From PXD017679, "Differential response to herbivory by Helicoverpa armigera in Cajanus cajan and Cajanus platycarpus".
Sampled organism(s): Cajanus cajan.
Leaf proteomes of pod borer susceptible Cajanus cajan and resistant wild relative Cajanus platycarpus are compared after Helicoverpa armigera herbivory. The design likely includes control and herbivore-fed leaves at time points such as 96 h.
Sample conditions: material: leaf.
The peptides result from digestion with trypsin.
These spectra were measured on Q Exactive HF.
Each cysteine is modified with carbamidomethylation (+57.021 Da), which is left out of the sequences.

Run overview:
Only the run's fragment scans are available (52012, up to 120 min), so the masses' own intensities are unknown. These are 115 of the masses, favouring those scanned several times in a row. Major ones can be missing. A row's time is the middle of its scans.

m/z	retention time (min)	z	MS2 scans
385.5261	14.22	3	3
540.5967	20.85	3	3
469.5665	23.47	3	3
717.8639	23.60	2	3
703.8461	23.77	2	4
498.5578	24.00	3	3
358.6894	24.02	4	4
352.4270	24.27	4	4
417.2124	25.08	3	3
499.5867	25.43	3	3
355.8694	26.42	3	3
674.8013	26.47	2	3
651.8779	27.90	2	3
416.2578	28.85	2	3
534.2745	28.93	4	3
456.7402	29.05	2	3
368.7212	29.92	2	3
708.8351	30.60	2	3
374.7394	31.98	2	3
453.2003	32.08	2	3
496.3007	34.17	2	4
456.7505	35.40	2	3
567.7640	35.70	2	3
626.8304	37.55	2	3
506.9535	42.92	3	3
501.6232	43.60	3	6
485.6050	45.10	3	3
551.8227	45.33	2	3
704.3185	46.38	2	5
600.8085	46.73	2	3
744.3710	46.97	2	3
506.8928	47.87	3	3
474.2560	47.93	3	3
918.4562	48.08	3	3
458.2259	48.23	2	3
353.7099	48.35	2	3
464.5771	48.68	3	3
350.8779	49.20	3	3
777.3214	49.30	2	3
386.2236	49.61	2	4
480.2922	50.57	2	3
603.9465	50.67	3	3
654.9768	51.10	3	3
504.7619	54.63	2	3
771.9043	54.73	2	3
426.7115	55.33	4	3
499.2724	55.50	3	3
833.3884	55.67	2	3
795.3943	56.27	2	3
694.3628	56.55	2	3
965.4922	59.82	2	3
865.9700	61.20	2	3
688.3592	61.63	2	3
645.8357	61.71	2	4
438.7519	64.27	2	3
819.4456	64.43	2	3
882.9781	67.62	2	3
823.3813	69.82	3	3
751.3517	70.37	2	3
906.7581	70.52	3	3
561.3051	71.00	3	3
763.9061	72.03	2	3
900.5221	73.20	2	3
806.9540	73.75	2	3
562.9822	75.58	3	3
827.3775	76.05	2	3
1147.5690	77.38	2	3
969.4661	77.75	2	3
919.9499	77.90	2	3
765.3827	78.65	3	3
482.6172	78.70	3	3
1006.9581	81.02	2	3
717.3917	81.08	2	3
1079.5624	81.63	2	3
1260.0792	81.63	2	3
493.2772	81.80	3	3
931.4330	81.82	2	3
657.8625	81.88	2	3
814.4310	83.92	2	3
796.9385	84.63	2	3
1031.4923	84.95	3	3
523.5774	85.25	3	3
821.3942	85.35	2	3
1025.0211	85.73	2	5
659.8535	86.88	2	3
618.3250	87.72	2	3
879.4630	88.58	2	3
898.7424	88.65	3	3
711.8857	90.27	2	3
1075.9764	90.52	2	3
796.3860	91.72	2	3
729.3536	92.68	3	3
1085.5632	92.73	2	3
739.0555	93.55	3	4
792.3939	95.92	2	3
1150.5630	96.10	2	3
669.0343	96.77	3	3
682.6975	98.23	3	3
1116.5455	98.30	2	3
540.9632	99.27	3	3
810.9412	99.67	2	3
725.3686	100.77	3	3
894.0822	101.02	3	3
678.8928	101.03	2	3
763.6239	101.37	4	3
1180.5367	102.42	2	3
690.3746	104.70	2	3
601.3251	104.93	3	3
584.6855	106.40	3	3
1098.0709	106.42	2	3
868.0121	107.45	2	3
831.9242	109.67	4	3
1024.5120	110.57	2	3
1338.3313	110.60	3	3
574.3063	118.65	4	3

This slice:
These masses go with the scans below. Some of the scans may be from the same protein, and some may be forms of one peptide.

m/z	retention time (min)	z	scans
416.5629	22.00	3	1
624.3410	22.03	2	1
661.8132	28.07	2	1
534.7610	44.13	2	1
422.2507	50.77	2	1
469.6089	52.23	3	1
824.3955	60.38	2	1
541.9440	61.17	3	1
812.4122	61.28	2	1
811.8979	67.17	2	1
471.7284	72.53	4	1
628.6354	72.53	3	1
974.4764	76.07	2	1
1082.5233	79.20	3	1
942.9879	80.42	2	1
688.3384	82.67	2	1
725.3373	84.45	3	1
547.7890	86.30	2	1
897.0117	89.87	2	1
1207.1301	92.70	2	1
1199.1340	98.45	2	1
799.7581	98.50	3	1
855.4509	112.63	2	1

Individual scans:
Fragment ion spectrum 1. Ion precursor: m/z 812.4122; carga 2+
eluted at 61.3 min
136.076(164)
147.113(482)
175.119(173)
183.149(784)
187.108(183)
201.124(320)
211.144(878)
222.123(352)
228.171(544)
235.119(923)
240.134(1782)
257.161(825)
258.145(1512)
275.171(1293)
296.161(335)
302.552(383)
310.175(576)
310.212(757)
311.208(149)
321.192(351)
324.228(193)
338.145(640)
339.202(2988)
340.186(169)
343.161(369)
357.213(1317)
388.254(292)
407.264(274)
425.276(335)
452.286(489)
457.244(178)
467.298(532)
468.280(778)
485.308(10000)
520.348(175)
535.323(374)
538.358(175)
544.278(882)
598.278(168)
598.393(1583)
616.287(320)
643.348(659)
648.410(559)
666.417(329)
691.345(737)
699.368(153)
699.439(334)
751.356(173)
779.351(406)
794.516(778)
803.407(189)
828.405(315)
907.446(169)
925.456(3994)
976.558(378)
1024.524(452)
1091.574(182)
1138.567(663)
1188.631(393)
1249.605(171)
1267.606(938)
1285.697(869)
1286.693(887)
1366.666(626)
Hits:
* EKVENVPHFSFYK - very high, 99%
Protein: Thioredoxin H-type 5 (KK1_033714, A0A151RQH2)
Fragment ions: 147.113 = y1 | 310.175 = y2 | 457.244 = y3 | 544.278 = y4 | 691.345 = y5 | 828.405 = y6 | 925.456 = y7 | 1024.524 = y8 | 1138.567 = y9 | 1267.606 = y10 | 1366.666 = y11 | 258.145 = b2 | 357.213 = b3 | 699.368 = b6 | 907.446 = y7-H2O | 1249.605 = y10-H2O | 240.134 = b2-H2O | 339.202 = b3-H2O | 340.186 = b3-NH3 | 803.407 = precursor-H2O++ | 343.161 = internal VEN | 616.287 = internal PHFSF | 779.351 = internal PHFSFY | 136.076 = imm. Y

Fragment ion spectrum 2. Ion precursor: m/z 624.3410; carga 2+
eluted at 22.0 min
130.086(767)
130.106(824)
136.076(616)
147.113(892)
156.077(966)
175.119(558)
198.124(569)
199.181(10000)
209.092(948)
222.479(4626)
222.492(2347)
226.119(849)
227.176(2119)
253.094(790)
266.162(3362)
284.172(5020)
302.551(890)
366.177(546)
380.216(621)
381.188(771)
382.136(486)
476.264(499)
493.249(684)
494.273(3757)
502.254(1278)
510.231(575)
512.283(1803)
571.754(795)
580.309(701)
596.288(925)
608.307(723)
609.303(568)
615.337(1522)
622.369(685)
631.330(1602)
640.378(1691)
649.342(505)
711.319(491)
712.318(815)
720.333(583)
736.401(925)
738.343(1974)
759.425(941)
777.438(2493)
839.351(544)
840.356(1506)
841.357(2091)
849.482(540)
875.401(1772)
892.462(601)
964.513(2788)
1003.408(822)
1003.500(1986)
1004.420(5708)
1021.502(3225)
Hits:
* LIEDHKLDHK - very high, 99%
Protein: Thioredoxin H-type 5 (KK1_033714, A0A151RQH2)
Fragment ions: 147.113 = y1 | 284.172 = y2 | 512.283 = y4 | 640.378 = y5 | 777.438 = y6 | 892.462 = y7 | 1021.502 = y8 | 227.176 = b2 | 608.307 = b5 | 736.401 = b6 | 849.482 = b7 | 964.513 = b8 | 130.086 = y1-NH3 | 266.162 = y2-H2O | 381.188 = y3-H2O | 494.273 = y4-H2O | 622.369 = y5-H2O | 759.425 = y6-H2O | 380.216 = y6-H2O++ | 1003.500 = y8-H2O | 502.254 = y8-H2O++ | 199.181 = a2 | 580.309 = a5 | 615.337 = precursor-H2O++ | 253.094 = internal DH | 366.177 = internal LDH | 382.136 = internal EDH | 510.231 = internal EDHK

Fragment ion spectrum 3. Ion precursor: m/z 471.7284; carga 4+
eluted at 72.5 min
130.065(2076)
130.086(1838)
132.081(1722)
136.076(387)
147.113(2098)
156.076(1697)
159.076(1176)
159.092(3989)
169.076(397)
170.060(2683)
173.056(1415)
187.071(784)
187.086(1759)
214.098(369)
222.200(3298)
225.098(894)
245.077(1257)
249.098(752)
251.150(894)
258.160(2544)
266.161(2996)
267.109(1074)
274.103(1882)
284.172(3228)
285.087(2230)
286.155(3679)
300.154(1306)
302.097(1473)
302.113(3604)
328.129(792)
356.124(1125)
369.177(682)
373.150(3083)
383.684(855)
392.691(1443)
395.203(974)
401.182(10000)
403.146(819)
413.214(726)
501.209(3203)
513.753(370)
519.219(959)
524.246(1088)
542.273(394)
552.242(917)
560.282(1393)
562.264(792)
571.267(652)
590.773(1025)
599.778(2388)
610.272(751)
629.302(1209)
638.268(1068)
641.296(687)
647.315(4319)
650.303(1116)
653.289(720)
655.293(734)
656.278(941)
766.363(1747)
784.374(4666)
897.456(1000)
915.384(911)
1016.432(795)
Hits:
* VWDALTGDELHSFEHK - very high, 99%
Protein: Serine-threonine kinase receptor-associated protein (KK1_027070, A0A151S8K4)
Fragment ions: 147.113 = y1 | 284.172 = y2 | 413.214 = y3 | 560.282 = y4 | 647.315 = y5 | 784.374 = y6 | 392.691 = y6++ | 897.456 = y7 | 513.753 = y8++ | 571.267 = y9++ | 599.778 = y10++ | 650.303 = y11++ | 286.155 = b2 | 401.182 = b3 | 130.086 = y1-NH3 | 266.161 = y2-H2O | 395.203 = y3-H2O | 542.273 = y4-H2O | 629.302 = y5-H2O | 766.363 = y6-H2O | 383.684 = y6-H2O++ | 562.264 = y9-H2O++ | 590.773 = y10-H2O++ | 641.296 = y11-H2O++ | 258.160 = a2 | 159.076 = internal TG | 173.056 = internal GD | 187.071 = internal DA | 225.098 = internal HS | 245.077 = internal DE | 249.098 = internal EH-H2O | 251.150 = internal LH | 267.109 = internal EH | 274.103 = internal TGD | 300.154 = internal DAL | 302.097 = internal GDE | 302.113 = internal WD | 373.150 = internal WDA | 403.146 = internal TGDE | 501.209 = internal HSFE | 159.092 = imm. W

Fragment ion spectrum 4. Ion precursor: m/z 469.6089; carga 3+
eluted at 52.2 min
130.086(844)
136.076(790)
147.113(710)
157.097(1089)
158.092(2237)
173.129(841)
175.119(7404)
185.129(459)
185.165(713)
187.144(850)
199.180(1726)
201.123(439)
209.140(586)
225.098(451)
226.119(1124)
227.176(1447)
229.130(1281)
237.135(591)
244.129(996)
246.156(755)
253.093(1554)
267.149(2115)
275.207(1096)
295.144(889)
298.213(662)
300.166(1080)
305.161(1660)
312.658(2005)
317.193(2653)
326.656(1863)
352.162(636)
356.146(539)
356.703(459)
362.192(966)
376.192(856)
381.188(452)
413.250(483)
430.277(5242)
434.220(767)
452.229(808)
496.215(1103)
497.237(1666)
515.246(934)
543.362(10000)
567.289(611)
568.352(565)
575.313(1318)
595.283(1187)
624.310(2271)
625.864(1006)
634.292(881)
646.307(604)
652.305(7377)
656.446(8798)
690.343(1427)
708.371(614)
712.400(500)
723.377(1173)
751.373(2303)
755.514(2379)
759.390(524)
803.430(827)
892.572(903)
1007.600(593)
Hits:
* GVDKDHVILLAAR - very high, 99%
Protein: Plasma membrane ATPase (KK1_016906, A0A151T5S5)
Fragment ions: 175.119 = y1 | 246.156 = y2 | 317.193 = y3 | 430.277 = y4 | 543.362 = y5 | 656.446 = y6 | 755.514 = y7 | 892.572 = y8 | 1007.600 = y9 | 568.352 = y10++ | 625.864 = y11++ | 157.097 = b2 | 515.246 = b5 | 652.305 = b6 | 326.656 = b6++ | 751.373 = b7 | 376.192 = b7++ | 158.092 = y1-NH3 | 229.130 = y2-NH3 | 300.166 = y3-NH3 | 413.250 = y4-NH3 | 497.237 = b5-H2O | 634.292 = b6-H2O | 244.129 = a3 | 624.310 = a6 | 723.377 = a7 | 185.129 = internal LA | 199.180 = internal IL-CO | 209.140 = internal HV-CO | 225.098 = internal DH-CO | 227.176 = internal IL | 237.135 = internal HV | 253.093 = internal DH | 298.213 = internal LLA | 352.162 = internal DHV | 381.188 = internal KDH | 496.215 = internal DKDH

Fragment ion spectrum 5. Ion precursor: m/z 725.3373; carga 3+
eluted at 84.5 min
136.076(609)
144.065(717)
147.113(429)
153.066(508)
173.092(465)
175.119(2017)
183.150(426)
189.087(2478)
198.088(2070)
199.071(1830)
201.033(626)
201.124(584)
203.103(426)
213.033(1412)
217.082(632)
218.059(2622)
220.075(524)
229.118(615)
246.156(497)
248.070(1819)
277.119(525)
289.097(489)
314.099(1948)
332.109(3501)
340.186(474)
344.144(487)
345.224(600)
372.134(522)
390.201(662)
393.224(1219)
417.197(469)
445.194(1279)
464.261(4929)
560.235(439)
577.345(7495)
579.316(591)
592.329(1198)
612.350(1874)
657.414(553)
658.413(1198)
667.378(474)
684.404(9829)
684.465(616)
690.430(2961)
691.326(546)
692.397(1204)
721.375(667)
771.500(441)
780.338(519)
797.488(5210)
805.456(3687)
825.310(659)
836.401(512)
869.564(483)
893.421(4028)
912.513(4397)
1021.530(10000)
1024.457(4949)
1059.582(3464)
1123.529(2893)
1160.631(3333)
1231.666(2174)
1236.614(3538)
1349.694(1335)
Hits:
* SCSDVEFILVMGDESEKTK - very high, 99%
Protein: Thioredoxin H-type 5 (KK1_033714, A0A151RQH2)
Fragment ions: 147.113 = y1 | 592.329 = y5 | 721.375 = y6 | 836.401 = y7 | 893.421 = y8 | 1024.457 = y9 | 1123.529 = y10 | 1236.614 = y11 | 1349.694 = y12 | 248.070 = b2 | 825.310 = b7 | 220.075 = a2
Probable second peptide in the scan: GCATFDIPLEVAR, charge 2, m/z 724.87; its peaks: 175.119 = y1 | 218.059 = b2 | 246.156 = y2 | 289.097 = b3 | 345.224 = y3 | 684.404 = y6 | 797.488 = y7 | 912.513 = y8 | 1059.582 = y9 | 1160.631 = y10 | 1231.666 = y11

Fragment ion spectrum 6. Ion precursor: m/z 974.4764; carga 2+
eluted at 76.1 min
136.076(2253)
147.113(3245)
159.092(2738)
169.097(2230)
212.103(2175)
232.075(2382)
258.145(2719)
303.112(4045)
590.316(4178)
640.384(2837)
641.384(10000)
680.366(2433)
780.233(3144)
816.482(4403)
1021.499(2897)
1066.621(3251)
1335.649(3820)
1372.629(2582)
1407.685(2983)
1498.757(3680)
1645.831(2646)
Hits:
* ACAFSEDTHLLLTGGVEK - high, 90%
Protein: Serine-threonine kinase receptor-associated protein (KK1_027070, A0A151S8K4)
Fragment ions: 147.113 = y1 | 590.316 = y6 | 816.482 = y8 | 1066.621 = y10 | 1498.757 = y14 | 1645.831 = y15 | 232.075 = b2 | 303.112 = b3 | 258.145 = y2-H2O

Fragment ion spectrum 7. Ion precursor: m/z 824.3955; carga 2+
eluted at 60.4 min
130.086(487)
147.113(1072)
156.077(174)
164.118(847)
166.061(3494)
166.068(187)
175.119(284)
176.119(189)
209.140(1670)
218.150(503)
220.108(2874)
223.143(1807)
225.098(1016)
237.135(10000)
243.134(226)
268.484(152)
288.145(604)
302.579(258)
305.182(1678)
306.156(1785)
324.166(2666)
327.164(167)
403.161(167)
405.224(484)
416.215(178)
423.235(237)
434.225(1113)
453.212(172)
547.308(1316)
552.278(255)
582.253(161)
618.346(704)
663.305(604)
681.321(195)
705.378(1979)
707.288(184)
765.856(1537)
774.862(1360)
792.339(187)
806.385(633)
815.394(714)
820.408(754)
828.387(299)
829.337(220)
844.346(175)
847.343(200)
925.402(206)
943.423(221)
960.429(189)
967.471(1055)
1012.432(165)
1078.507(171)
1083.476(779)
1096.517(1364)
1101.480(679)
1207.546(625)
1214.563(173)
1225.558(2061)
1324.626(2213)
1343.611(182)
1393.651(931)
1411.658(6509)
Hits:
* VHSVEEFDSALESAK - very high, 99%
Protein: Thioredoxin H-type 5 (KK1_033714, A0A151RQH2)
Fragment ions: 147.113 = y1 | 218.150 = y2 | 305.182 = y3 | 434.225 = y4 | 547.308 = y5 | 618.346 = y6 | 705.378 = y7 | 820.408 = y8 | 967.471 = y9 | 1096.517 = y10 | 1225.558 = y11 | 1324.626 = y12 | 1411.658 = y13 | 774.862 = y14++ | 237.135 = b2 | 324.166 = b3 | 423.235 = b4 | 552.278 = b5 | 681.321 = b6 | 828.387 = b7 | 943.423 = b8 | 1101.480 = b10 | 1214.563 = b11 | 1343.611 = b12 | 130.086 = y1-NH3 | 416.215 = y4-H2O | 1078.507 = y10-H2O | 1207.546 = y11-H2O | 1393.651 = y13-H2O | 765.856 = y14-H2O++ | 306.156 = b3-H2O | 405.224 = b4-H2O | 663.305 = b6-H2O | 925.402 = b8-H2O | 1012.432 = b9-H2O | 1083.476 = b10-H2O | 209.140 = a2 | 815.394 = precursor-H2O++ | 225.098 = internal HS | 243.134 = internal LE | 453.212 = internal HSVE

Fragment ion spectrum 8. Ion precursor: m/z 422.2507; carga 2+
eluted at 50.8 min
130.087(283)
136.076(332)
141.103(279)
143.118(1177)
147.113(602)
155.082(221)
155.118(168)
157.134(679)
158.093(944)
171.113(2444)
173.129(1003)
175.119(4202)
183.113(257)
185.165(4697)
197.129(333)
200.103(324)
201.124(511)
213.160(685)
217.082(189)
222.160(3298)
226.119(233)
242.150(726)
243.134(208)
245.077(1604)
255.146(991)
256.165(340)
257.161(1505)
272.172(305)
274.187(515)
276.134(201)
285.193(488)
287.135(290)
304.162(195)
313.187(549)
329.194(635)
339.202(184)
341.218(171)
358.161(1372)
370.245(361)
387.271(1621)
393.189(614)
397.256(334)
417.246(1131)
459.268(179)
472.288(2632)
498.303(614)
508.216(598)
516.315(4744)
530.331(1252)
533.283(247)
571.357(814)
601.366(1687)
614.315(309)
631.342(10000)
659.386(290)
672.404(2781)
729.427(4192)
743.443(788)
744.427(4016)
Hits:
* VLDEIVR - very high, 99%
Protein: TOM1-like protein 2 (KK1_025451, A0A151SD01)
Fragment ions: 175.119 = y1 | 274.187 = y2 | 387.271 = y3 | 516.315 = y4 | 631.342 = y5 | 744.427 = y6 | 213.160 = b2 | 158.093 = y1-NH3 | 257.161 = y2-NH3 | 370.245 = y3-NH3 | 498.303 = y4-H2O | 614.315 = y5-NH3 | 185.165 = a2 | 217.082 = internal DE-CO | 243.134 = internal EI | 245.077 = internal DE | 358.161 = internal LDE

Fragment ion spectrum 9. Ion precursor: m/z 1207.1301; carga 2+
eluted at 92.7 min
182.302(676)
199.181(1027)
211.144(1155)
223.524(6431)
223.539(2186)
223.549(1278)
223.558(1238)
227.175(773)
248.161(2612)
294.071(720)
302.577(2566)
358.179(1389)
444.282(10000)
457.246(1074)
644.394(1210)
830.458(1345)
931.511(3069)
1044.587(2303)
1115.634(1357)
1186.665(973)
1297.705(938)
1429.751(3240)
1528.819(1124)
Hits:
* LLEGDPLM[+15.9949]VDQAALTGESLPVTK - very high, 99%
Protein: Plasma membrane ATPase (KK1_016906, A0A151T5S5)
Fragment ions: 248.161 = y2 | 444.282 = y4 | 644.394 = y6 | 830.458 = y8 | 931.511 = y9 | 1044.587 = y10 | 1115.634 = y11 | 1186.665 = y12 | 1429.751 = y14 | 1528.819 = y15 | 227.175 = b2 | 1297.705 = y13-NH3 | 199.181 = a2 | 211.144 = internal PL | 358.179 = internal PLM[+15.9949] | 457.246 = internal PLM[+15.9949]V

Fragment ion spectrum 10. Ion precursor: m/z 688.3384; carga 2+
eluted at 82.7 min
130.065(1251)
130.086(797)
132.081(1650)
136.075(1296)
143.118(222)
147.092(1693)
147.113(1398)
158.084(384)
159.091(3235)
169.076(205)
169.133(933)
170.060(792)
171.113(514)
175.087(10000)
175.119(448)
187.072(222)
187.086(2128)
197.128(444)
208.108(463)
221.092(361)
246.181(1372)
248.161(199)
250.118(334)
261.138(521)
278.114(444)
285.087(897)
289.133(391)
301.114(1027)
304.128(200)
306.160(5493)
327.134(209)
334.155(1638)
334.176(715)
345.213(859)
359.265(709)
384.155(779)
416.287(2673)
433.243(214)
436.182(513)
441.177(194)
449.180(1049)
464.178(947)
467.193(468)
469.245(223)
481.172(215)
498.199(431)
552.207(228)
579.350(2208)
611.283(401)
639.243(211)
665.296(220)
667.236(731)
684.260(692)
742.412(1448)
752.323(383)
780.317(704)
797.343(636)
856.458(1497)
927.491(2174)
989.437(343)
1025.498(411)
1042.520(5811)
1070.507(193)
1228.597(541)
Hits:
* FWDANYYGLVK - very high, 99%
Protein: Serine-threonine kinase receptor-associated protein (KK1_027070, A0A151S8K4)
Fragment ions: 147.113 = y1 | 246.181 = y2 | 359.265 = y3 | 416.287 = y4 | 579.350 = y5 | 742.412 = y6 | 856.458 = y7 | 927.491 = y8 | 1042.520 = y9 | 1228.597 = y10 | 334.155 = b2 | 449.180 = b3 | 130.086 = y1-NH3 | 1025.498 = y9-NH3 | 306.160 = a2 | 143.118 = internal GL-CO | 171.113 = internal GL | 187.072 = internal DA | 221.092 = internal YG | 250.118 = internal NY-CO | 278.114 = internal NY | 301.114 = internal DAN | 327.134 = internal YY | 334.176 = internal YGL | 384.155 = internal YYG | 433.243 = internal YGLV | 441.177 = internal NYY | 464.178 = internal DANY | 498.199 = internal NYYG | 136.075 = imm. Y | 159.091 = imm. W

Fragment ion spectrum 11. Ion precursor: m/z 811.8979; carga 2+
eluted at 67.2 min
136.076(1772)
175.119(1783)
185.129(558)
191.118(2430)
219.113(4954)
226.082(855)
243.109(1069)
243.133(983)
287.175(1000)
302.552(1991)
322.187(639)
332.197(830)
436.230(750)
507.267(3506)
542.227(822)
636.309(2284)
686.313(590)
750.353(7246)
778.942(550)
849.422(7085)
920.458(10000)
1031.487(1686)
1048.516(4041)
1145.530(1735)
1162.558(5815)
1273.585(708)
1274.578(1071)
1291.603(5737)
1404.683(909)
Hits:
* FAIENQAVNEANFR - very high, 99%
Protein: Pyroglutamyl-peptidase I (KK1_010876, A0A151TX01)
Fragment ions: 175.119 = y1 | 322.187 = y2 | 436.230 = y3 | 507.267 = y4 | 636.309 = y5 | 750.353 = y6 | 849.422 = y7 | 920.458 = y8 | 1048.516 = y9 | 1162.558 = y10 | 1291.603 = y11 | 1404.683 = y12 | 219.113 = b2 | 332.197 = b3 | 1031.487 = y9-NH3 | 1145.530 = y10-NH3 | 1273.585 = y11-H2O | 1274.578 = y11-NH3 | 686.313 = b6-NH3 | 191.118 = a2 | 185.129 = internal AI | 243.109 = internal NQ | 243.133 = internal IE

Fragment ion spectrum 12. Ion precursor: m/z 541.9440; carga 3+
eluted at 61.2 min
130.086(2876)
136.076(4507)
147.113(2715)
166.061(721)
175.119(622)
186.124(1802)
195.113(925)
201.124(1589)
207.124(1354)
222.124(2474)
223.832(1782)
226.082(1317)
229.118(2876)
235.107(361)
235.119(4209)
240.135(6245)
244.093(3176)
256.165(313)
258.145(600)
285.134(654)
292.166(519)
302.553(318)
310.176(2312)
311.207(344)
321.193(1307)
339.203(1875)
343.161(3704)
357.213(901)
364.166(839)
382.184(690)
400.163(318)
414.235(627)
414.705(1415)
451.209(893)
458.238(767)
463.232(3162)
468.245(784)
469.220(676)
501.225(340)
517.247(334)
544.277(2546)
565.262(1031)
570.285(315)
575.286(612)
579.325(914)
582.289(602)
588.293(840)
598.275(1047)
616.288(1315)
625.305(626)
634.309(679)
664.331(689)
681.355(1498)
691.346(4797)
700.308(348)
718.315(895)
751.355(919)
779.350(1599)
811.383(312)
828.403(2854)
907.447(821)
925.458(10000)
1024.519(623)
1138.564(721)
Same neutral mass as scan 1, in a different charge state and at about the same time. Recurring here: that scan's y1, y2, y4, y5, y6, y7, y8 and y9.
Hits:
* EKVENVPHFSFYK - very high, 99%
Protein: Thioredoxin H-type 5 (KK1_033714, A0A151RQH2)
Fragment ions: 147.113 = y1 | 310.176 = y2 | 544.277 = y4 | 691.346 = y5 | 828.403 = y6 | 414.705 = y6++ | 925.458 = y7 | 463.232 = y7++ | 1024.519 = y8 | 1138.564 = y9 | 634.309 = y10++ | 258.145 = b2 | 357.213 = b3 | 130.086 = y1-NH3 | 292.166 = y2-H2O | 811.383 = y6-NH3 | 907.447 = y7-H2O | 625.305 = y10-H2O++ | 240.135 = b2-H2O | 339.203 = b3-H2O | 468.245 = b4-H2O | 235.119 = b4-NH3++ | 582.289 = b5-H2O | 681.355 = b6-H2O | 458.238 = b8-H2O++ | 575.286 = b10-H2O++ | 201.124 = internal VE-CO | 226.082 = internal EN-H2O | 229.118 = internal VE | 235.107 = internal FS | 244.093 = internal EN | 285.134 = internal HF | 343.161 = internal VEN | 469.220 = internal PHFS | 616.288 = internal PHFSF | 779.350 = internal PHFSFY | 136.076 = imm. Y

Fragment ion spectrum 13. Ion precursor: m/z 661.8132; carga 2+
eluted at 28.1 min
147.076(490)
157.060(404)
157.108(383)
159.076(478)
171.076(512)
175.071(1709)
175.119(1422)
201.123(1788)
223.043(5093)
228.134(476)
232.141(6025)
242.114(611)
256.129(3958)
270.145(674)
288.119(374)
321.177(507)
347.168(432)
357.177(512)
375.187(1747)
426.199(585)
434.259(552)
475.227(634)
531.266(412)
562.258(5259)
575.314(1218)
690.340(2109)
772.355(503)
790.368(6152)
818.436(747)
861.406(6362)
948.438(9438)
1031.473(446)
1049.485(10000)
Hits:
* SSVTSAEVSQDGR - very high, 99%
Protein: Serine-threonine kinase receptor-associated protein (KK1_027070, A0A151S8K4)
Fragment ions: 175.119 = y1 | 232.141 = y2 | 347.168 = y3 | 475.227 = y4 | 562.258 = y5 | 790.368 = y7 | 861.406 = y8 | 948.438 = y9 | 1049.485 = y10 | 175.071 = b2 | 375.187 = b4 | 157.108 = y1-H2O | 772.355 = y7-H2O | 1031.473 = y10-H2O | 157.060 = b2-H2O | 256.129 = b3-H2O | 357.177 = b4-H2O | 147.076 = a2 | 159.076 = internal SA | 201.123 = internal VT | 288.119 = internal SAE

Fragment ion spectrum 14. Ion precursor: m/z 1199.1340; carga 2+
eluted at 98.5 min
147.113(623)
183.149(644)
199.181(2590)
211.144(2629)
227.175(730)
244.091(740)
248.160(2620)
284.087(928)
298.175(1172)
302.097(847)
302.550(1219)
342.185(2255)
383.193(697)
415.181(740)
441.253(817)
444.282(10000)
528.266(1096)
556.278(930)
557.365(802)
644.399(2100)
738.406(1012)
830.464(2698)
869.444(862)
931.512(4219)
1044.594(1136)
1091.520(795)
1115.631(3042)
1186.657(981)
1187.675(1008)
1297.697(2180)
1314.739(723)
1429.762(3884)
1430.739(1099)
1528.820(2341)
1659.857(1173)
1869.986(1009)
Relative to scan 9, this peptide measures about 15.99 Da lighter. Shared peaks include scan 9's y6, y8, y9, y10, y11, y12, y14 and y15.
Hits:
* LLEGDPLMVDQAALTGESLPVTK - very high, 99%
Protein: Plasma membrane ATPase (KK1_016906, A0A151T5S5)
Fragment ions: 147.113 = y1 | 248.160 = y2 | 444.282 = y4 | 557.365 = y5 | 644.399 = y6 | 830.464 = y8 | 931.512 = y9 | 1044.594 = y10 | 1115.631 = y11 | 1186.657 = y12 | 1314.739 = y13 | 1429.762 = y14 | 1528.820 = y15 | 1659.857 = y16 | 1869.986 = y18 | 227.175 = b2 | 528.266 = b5 | 738.406 = b7 | 869.444 = b8 | 1297.697 = y13-NH3 | 199.181 = a2 | 183.149 = internal PL-CO | 211.144 = internal PL | 244.091 = internal DQ | 284.087 = internal EGD-H2O | 298.175 = internal SLP | 302.097 = internal EGD | 342.185 = internal PLM | 383.193 = internal GDPL | 415.181 = internal LEGD | 441.253 = internal PLMV | 556.278 = internal PLMVD

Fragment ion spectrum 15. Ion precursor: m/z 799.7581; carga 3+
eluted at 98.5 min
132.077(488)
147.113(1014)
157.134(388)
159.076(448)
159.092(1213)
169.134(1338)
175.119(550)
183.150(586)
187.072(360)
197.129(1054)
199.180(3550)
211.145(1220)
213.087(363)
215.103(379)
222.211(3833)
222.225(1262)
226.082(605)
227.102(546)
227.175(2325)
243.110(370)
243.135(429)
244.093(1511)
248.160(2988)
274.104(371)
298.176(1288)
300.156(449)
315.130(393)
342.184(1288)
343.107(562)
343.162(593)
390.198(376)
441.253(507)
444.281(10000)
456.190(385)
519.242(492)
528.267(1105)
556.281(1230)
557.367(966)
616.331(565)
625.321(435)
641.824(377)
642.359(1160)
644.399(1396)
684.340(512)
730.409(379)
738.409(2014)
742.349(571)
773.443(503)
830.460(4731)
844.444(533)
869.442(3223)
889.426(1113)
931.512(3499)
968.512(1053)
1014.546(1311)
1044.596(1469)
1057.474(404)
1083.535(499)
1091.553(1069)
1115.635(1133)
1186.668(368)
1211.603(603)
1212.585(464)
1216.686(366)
The same neutral mass as scan 14, at another charge and at about the same time. Shared peaks include scan 14's y4, y5, y6, y8, y9, y10, y11 and y12.
Hits:
* LLEGDPLMVDQAALTGESLPVTK - very high, 99%
Protein: Plasma membrane ATPase (KK1_016906, A0A151T5S5)
Fragment ions: 147.113 = y1 | 248.160 = y2 | 444.281 = y4 | 557.367 = y5 | 644.399 = y6 | 773.443 = y7 | 830.460 = y8 | 931.512 = y9 | 1044.596 = y10 | 1115.635 = y11 | 1186.668 = y12 | 227.175 = b2 | 528.267 = b5 | 625.321 = b6 | 738.409 = b7 | 869.442 = b8 | 968.512 = b9 | 1083.535 = b10 | 1211.603 = b11 | 199.180 = a2 | 159.076 = internal TG | 169.134 = internal PV-CO | 183.150 = internal PL-CO | 187.072 = internal EG | 197.129 = internal PV | 211.145 = internal PL | 213.087 = internal DP | 215.103 = internal VD | 243.135 = internal LE | 244.093 = internal DQ | 274.104 = internal GES | 298.176 = internal SLP | 300.156 = internal LEG | 315.130 = internal DQA | 342.184 = internal PLM | 343.162 = internal VDQ | 441.253 = internal PLMV | 556.281 = internal PLMVD | 684.340 = internal PLMVDQ

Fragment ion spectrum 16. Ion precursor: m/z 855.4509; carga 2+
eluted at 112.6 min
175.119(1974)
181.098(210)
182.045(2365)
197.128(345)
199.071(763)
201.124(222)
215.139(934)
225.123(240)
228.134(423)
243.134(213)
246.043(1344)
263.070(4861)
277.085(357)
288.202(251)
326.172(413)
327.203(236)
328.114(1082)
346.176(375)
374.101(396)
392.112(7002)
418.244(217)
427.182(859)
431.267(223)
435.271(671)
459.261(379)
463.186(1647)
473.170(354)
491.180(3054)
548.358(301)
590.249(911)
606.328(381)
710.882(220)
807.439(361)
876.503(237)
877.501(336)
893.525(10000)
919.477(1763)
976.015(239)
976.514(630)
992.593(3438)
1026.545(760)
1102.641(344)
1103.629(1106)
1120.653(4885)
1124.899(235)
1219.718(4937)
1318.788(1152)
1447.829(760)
Hits:
* DM[+15.9949]EVVQVPTFLFIR - very high, 99%
Protein: Thioredoxin H-type 5 (KK1_033714, A0A151RQH2)
Fragment ions: 175.119 = y1 | 288.202 = y2 | 435.271 = y3 | 548.358 = y4 | 893.525 = y7 | 992.593 = y8 | 1120.653 = y9 | 1219.718 = y10 | 1318.788 = y11 | 1447.829 = y12 | 263.070 = b2 | 392.112 = b3 | 491.180 = b4 | 590.249 = b5 | 418.244 = y3-NH3 | 876.503 = y7-NH3 | 1102.641 = y9-H2O | 1103.629 = y9-NH3 | 199.071 = b2-CH4SO | 328.114 = b3-CH4SO | 374.101 = b3-H2O | 427.182 = b4-CH4SO | 473.170 = b4-H2O | 463.186 = a4 | 197.128 = internal VP | 228.134 = internal VQ | 277.085 = internal M[+15.9949]E | 327.203 = internal VVQ | 346.176 = internal PTF | 459.261 = internal PTFL | 606.328 = internal PTFLF

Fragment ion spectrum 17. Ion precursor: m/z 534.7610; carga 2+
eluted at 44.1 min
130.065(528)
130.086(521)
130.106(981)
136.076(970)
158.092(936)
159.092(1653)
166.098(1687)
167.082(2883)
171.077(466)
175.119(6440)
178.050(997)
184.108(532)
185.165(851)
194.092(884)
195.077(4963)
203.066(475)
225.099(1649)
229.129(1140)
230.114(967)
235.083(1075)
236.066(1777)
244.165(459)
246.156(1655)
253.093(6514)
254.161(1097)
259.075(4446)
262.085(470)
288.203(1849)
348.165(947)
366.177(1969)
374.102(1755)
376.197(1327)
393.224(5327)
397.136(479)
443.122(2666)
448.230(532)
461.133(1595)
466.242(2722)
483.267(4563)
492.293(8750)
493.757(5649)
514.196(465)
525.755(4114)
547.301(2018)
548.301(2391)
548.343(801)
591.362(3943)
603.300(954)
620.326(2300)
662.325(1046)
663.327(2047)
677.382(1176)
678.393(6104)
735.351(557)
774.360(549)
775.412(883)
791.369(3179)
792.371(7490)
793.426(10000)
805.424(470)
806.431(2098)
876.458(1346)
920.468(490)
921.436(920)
Hits:
* QM[+15.9949]DSVVFAR - very high, 99%
Protein: Thioredoxin H-type 5 (KK1_033714, A0A151RQH2)
Fragment ions: 175.119 = y1 | 246.156 = y2 | 393.224 = y3 | 492.293 = y4 | 591.362 = y5 | 678.393 = y6 | 793.426 = y7 | 158.092 = y1-NH3 | 229.129 = y2-NH3 | 376.197 = y3-NH3 | 775.412 = y7-H2O | 876.458 = y8-CH4SO | 259.075 = b2-NH3 | 374.102 = b3-NH3 | 461.133 = b4-NH3 | 525.755 = precursor-H2O++ | 203.066 = internal DS

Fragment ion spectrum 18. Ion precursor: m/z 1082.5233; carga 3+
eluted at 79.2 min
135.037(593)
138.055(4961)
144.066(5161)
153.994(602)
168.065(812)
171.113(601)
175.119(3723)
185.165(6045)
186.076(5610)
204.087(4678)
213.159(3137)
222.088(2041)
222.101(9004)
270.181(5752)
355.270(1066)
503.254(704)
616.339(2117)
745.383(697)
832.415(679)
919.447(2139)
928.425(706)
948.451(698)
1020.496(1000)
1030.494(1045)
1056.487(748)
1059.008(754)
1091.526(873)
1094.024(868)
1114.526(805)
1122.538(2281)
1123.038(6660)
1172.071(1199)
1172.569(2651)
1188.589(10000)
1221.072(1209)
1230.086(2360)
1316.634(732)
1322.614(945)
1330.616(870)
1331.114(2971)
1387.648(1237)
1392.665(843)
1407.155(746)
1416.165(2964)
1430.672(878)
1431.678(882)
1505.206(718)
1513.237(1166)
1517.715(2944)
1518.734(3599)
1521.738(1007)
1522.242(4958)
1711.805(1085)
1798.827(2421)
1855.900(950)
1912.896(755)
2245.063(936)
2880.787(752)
Hits: unknown

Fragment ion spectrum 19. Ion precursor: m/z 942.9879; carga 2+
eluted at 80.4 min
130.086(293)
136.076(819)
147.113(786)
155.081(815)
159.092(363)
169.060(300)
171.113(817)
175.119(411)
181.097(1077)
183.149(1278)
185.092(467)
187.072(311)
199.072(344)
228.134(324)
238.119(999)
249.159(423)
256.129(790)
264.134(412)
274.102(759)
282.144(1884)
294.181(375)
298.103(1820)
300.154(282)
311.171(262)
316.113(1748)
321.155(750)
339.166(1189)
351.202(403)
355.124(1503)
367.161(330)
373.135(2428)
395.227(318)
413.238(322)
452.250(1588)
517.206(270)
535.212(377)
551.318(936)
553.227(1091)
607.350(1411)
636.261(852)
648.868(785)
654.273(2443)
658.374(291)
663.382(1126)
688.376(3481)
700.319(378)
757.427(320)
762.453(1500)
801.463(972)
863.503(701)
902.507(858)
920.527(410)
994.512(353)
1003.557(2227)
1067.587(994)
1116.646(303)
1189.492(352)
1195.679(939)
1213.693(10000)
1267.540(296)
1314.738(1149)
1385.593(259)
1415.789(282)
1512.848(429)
Hits:
* [+42.0106]-GSEGPTTPITTIHVTGFK - very high, 99%
Protein: Pyroglutamyl-peptidase I (KK1_010876, A0A151TX01)
Fragment ions: 147.113 = y1 | 294.181 = y2 | 351.202 = y3 | 452.250 = y4 | 551.318 = y5 | 688.376 = y6 | 801.463 = y7 | 902.507 = y8 | 1003.557 = y9 | 1116.646 = y10 | 1213.693 = y11 | 607.350 = y11++ | 1314.738 = y12 | 1415.789 = y13 | 1512.848 = y14 | 187.072 = b2 | 316.113 = b3 | 373.135 = b4 | 130.086 = y1-NH3 | 1195.679 = y11-H2O | 648.868 = y12-H2O++ | 169.060 = b2-H2O | 298.103 = b3-H2O | 355.124 = b4-H2O | 553.227 = b6-H2O | 654.273 = b7-H2O | 155.081 = internal GP | 238.119 = internal GPT-H2O | 256.129 = internal GPT | 274.102 = internal SEG | 282.144 = internal PTT-H2O | 300.154 = internal PTT | 413.238 = internal TTPI | 663.382 = internal PITTIH

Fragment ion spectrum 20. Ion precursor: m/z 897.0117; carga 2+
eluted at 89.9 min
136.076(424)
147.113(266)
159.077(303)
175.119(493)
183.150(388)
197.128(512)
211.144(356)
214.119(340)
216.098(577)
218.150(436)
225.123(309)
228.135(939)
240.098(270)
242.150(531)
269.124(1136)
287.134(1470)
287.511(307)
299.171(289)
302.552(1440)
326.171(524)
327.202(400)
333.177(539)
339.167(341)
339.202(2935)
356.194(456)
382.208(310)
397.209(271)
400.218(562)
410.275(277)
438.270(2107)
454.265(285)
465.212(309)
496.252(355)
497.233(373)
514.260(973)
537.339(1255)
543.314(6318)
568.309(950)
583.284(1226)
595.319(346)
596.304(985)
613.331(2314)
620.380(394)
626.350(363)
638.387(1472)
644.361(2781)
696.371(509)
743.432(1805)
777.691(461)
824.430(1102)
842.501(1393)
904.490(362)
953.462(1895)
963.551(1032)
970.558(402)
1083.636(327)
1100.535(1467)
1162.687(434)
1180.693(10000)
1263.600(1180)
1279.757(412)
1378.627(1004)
Hits:
* ASQLNVPLQVVTPLDAK - very high, 99%
Protein: Folylpolyglutamate synthase (KK1_038240, A0A151RD33)
Fragment ions: 147.113 = y1 | 218.150 = y2 | 333.177 = y3 | 543.314 = y5 | 644.361 = y6 | 743.432 = y7 | 842.501 = y8 | 970.558 = y9 | 1083.636 = y10 | 1180.693 = y11 | 1279.757 = y12 | 159.077 = b2 | 287.134 = b3 | 400.218 = b4 | 514.260 = b5 | 613.331 = b6 | 626.350 = y6-H2O | 1162.687 = y11-H2O | 269.124 = b3-H2O | 382.208 = b4-H2O | 496.252 = b5-H2O | 497.233 = b5-NH3 | 595.319 = b6-H2O | 596.304 = b6-NH3 | 183.150 = internal PL-CO | 197.128 = internal VP | 211.144 = internal PL | 214.119 = internal NV | 216.098 = internal SQ | 228.135 = internal LN | 242.150 = internal QL | 326.171 = internal PLD | 327.202 = internal LNV | 339.202 = internal PLQ | 356.194 = internal QLN | 397.209 = internal PLDA | 438.270 = internal VPLQ | 537.339 = internal PLQVV | 638.387 = internal PLQVVT

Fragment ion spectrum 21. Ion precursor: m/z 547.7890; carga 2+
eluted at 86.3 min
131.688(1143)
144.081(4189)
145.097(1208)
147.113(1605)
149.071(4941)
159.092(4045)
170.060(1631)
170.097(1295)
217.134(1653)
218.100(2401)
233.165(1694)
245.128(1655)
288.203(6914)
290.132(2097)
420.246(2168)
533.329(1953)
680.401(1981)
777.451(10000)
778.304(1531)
Hits:
* WMPFISSVK - very high, 99%
Protein: Coenzyme Q-binding protein COQ10 START domain-containing protein (KK1_002363, A0A151SN06)
Fragment ions: 147.113 = y1 | 420.246 = y4 | 533.329 = y5 | 680.401 = y6 | 777.451 = y7 | 290.132 = a2 | 217.134 = internal PF-CO | 245.128 = internal PF | 159.092 = imm. W

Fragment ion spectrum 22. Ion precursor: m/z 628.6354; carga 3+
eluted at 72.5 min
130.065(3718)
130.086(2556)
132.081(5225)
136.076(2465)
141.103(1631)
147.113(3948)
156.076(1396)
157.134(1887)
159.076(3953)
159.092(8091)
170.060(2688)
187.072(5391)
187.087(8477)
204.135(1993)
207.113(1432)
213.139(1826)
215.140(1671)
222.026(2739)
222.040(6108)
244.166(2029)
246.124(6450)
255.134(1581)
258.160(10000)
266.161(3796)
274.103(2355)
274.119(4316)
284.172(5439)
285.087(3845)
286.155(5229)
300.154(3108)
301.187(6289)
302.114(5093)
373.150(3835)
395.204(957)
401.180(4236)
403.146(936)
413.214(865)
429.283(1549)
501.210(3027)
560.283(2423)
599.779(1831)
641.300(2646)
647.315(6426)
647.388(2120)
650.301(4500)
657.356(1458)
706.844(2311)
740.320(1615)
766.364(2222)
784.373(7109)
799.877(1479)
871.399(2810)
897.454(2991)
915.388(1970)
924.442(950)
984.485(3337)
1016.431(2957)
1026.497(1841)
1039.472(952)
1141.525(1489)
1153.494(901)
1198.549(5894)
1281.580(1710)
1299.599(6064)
The same neutral mass as scan 3, at another charge and at about the same time. Shared peaks include that scan's y2, y3, y4, y5, y6, y7, y10++ and y11++.
Hits:
* VWDALTGDELHSFEHK - very high, 99%
Protein: Serine-threonine kinase receptor-associated protein (KK1_027070, A0A151S8K4)
Fragment ions: 147.113 = y1 | 284.172 = y2 | 413.214 = y3 | 207.113 = y3++ | 560.283 = y4 | 647.315 = y5 | 784.373 = y6 | 897.454 = y7 | 1026.497 = y8 | 1141.525 = y9 | 1198.549 = y10 | 599.779 = y10++ | 1299.599 = y11 | 650.301 = y11++ | 706.844 = y12++ | 799.877 = y14++ | 286.155 = b2 | 401.180 = b3 | 130.086 = y1-NH3 | 266.161 = y2-H2O | 395.204 = y3-H2O | 766.364 = y6-H2O | 1281.580 = y11-H2O | 641.300 = y11-H2O++ | 258.160 = a2 | 159.076 = internal TG | 187.072 = internal DA | 215.140 = internal LT | 274.103 = internal TGD | 274.119 = internal WD-CO | 300.154 = internal DAL | 302.114 = internal WD | 373.150 = internal WDA | 403.146 = internal TGDE | 501.210 = internal HSFE | 159.092 = imm. W

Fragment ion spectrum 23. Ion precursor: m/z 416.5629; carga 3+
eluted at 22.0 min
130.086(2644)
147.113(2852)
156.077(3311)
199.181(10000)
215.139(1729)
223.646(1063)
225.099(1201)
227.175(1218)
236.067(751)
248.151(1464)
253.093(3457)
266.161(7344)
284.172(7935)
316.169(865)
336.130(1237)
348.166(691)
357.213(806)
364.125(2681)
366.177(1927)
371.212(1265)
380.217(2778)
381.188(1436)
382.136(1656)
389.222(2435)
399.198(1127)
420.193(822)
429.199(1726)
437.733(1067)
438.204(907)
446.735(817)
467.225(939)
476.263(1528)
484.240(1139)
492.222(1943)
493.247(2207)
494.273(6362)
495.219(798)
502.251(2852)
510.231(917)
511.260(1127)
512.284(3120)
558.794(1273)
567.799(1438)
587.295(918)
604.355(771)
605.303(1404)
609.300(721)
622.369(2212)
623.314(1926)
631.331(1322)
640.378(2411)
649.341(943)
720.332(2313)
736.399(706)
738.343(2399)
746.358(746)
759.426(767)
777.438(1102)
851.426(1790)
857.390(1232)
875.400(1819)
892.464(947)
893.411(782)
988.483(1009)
The same neutral mass as scan 2, at another charge and at about the same time. The peaks in common include that scan's b2, b6, y1, y2, y4, y5, y6 and y7.
Hits:
* LIEDHKLDHK - very high, 99%
Protein: Thioredoxin H-type 5 (KK1_033714, A0A151RQH2)
Fragment ions: 147.113 = y1 | 284.172 = y2 | 399.198 = y3 | 512.284 = y4 | 640.378 = y5 | 777.438 = y6 | 389.222 = y6++ | 892.464 = y7 | 446.735 = y7++ | 511.260 = y8++ | 567.799 = y9++ | 227.175 = b2 | 736.399 = b6 | 130.086 = y1-NH3 | 266.161 = y2-H2O | 381.188 = y3-H2O | 494.273 = y4-H2O | 622.369 = y5-H2O | 759.426 = y6-H2O | 380.217 = y6-H2O++ | 437.733 = y7-H2O++ | 502.251 = y8-H2O++ | 558.794 = y9-H2O++ | 199.181 = a2 | 225.099 = internal DH-CO | 253.093 = internal DH | 357.213 = internal KLD | 364.125 = internal EDH-H2O | 366.177 = internal LDH | 382.136 = internal EDH | 495.219 = internal IEDH | 510.231 = internal EDHK

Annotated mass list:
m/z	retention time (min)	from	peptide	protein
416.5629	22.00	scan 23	LIEDHKLDHK	Thioredoxin H-type 5 (A0A151RQH2)
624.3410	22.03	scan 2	LIEDHKLDHK	Thioredoxin H-type 5 (A0A151RQH2)
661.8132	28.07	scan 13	SSVTSAEVSQDGR	Serine-threonine kinase receptor-associated protein (A0A151S8K4)
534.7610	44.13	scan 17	QM[+15.9949]DSVVFAR	Thioredoxin H-type 5 (A0A151RQH2)
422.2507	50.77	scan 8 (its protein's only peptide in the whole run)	VLDEIVR	TOM1-like protein 2 (A0A151SD01) (rests on one peptide)
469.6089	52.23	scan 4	GVDKDHVILLAAR	Plasma membrane ATPase (A0A151T5S5)
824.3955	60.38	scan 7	VHSVEEFDSALESAK	Thioredoxin H-type 5 (A0A151RQH2)
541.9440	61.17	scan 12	EKVENVPHFSFYK	Thioredoxin H-type 5 (A0A151RQH2)
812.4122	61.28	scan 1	EKVENVPHFSFYK	Thioredoxin H-type 5 (A0A151RQH2)
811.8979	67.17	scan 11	FAIENQAVNEANFR	Pyroglutamyl-peptidase I (A0A151TX01)
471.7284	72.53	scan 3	VWDALTGDELHSFEHK	Serine-threonine kinase receptor-associated protein (A0A151S8K4)
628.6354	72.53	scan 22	VWDALTGDELHSFEHK	Serine-threonine kinase receptor-associated protein (A0A151S8K4)
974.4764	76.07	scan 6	ACAFSEDTHLLLTGGVEK	Serine-threonine kinase receptor-associated protein (A0A151S8K4)
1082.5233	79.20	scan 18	no label	-
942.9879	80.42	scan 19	[+42.0106]-GSEGPTTPITTIHVTGFK	Pyroglutamyl-peptidase I (A0A151TX01)
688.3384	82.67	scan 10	FWDANYYGLVK	Serine-threonine kinase receptor-associated protein (A0A151S8K4)
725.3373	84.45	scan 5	SCSDVEFILVMGDESEKTK	Thioredoxin H-type 5 (A0A151RQH2)
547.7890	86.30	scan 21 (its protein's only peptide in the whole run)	WMPFISSVK	Coenzyme Q-binding protein COQ10 START domain-containing protein (A0A151SN06) (rests on one peptide)
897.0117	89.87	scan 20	ASQLNVPLQVVTPLDAK	Folylpolyglutamate synthase (A0A151RD33)
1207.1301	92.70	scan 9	LLEGDPLM[+15.9949]VDQAALTGESLPVTK	Plasma membrane ATPase (A0A151T5S5)
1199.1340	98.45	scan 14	LLEGDPLMVDQAALTGESLPVTK	Plasma membrane ATPase (A0A151T5S5)
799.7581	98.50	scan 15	LLEGDPLMVDQAALTGESLPVTK	Plasma membrane ATPase (A0A151T5S5)
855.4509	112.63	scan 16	DM[+15.9949]EVVQVPTFLFIR	Thioredoxin H-type 5 (A0A151RQH2)

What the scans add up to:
- Scans 1, 2, 5, 7, 12, 16, 17 and 23: 6 peptides of Thioredoxin H-type 5 (KK1_033714, A0A151RQH2). These scans cover residues 72-86, 115-133, 139-151, 193-202, 229-237 and 252-265 of its 295 residues.
- Scans 3, 6, 10, 13 and 22: 4 peptides of Serine-threonine kinase receptor-associated protein (KK1_027070, A0A151S8K4). These scans cover residues 87-102, 107-124, 188-200 and 212-222 of its 352 residues.
- Scans 4, 9, 14 and 15: 2 peptides of Plasma membrane ATPase (KK1_016906, A0A151T5S5). These scans cover residues 154-176 and 229-241 of its 826 residues.
- Scans 11 and 19: 2 peptides of Pyroglutamyl-peptidase I (KK1_010876, A0A151TX01). These scans cover residues 2-19 and 103-116 of its 221 residues.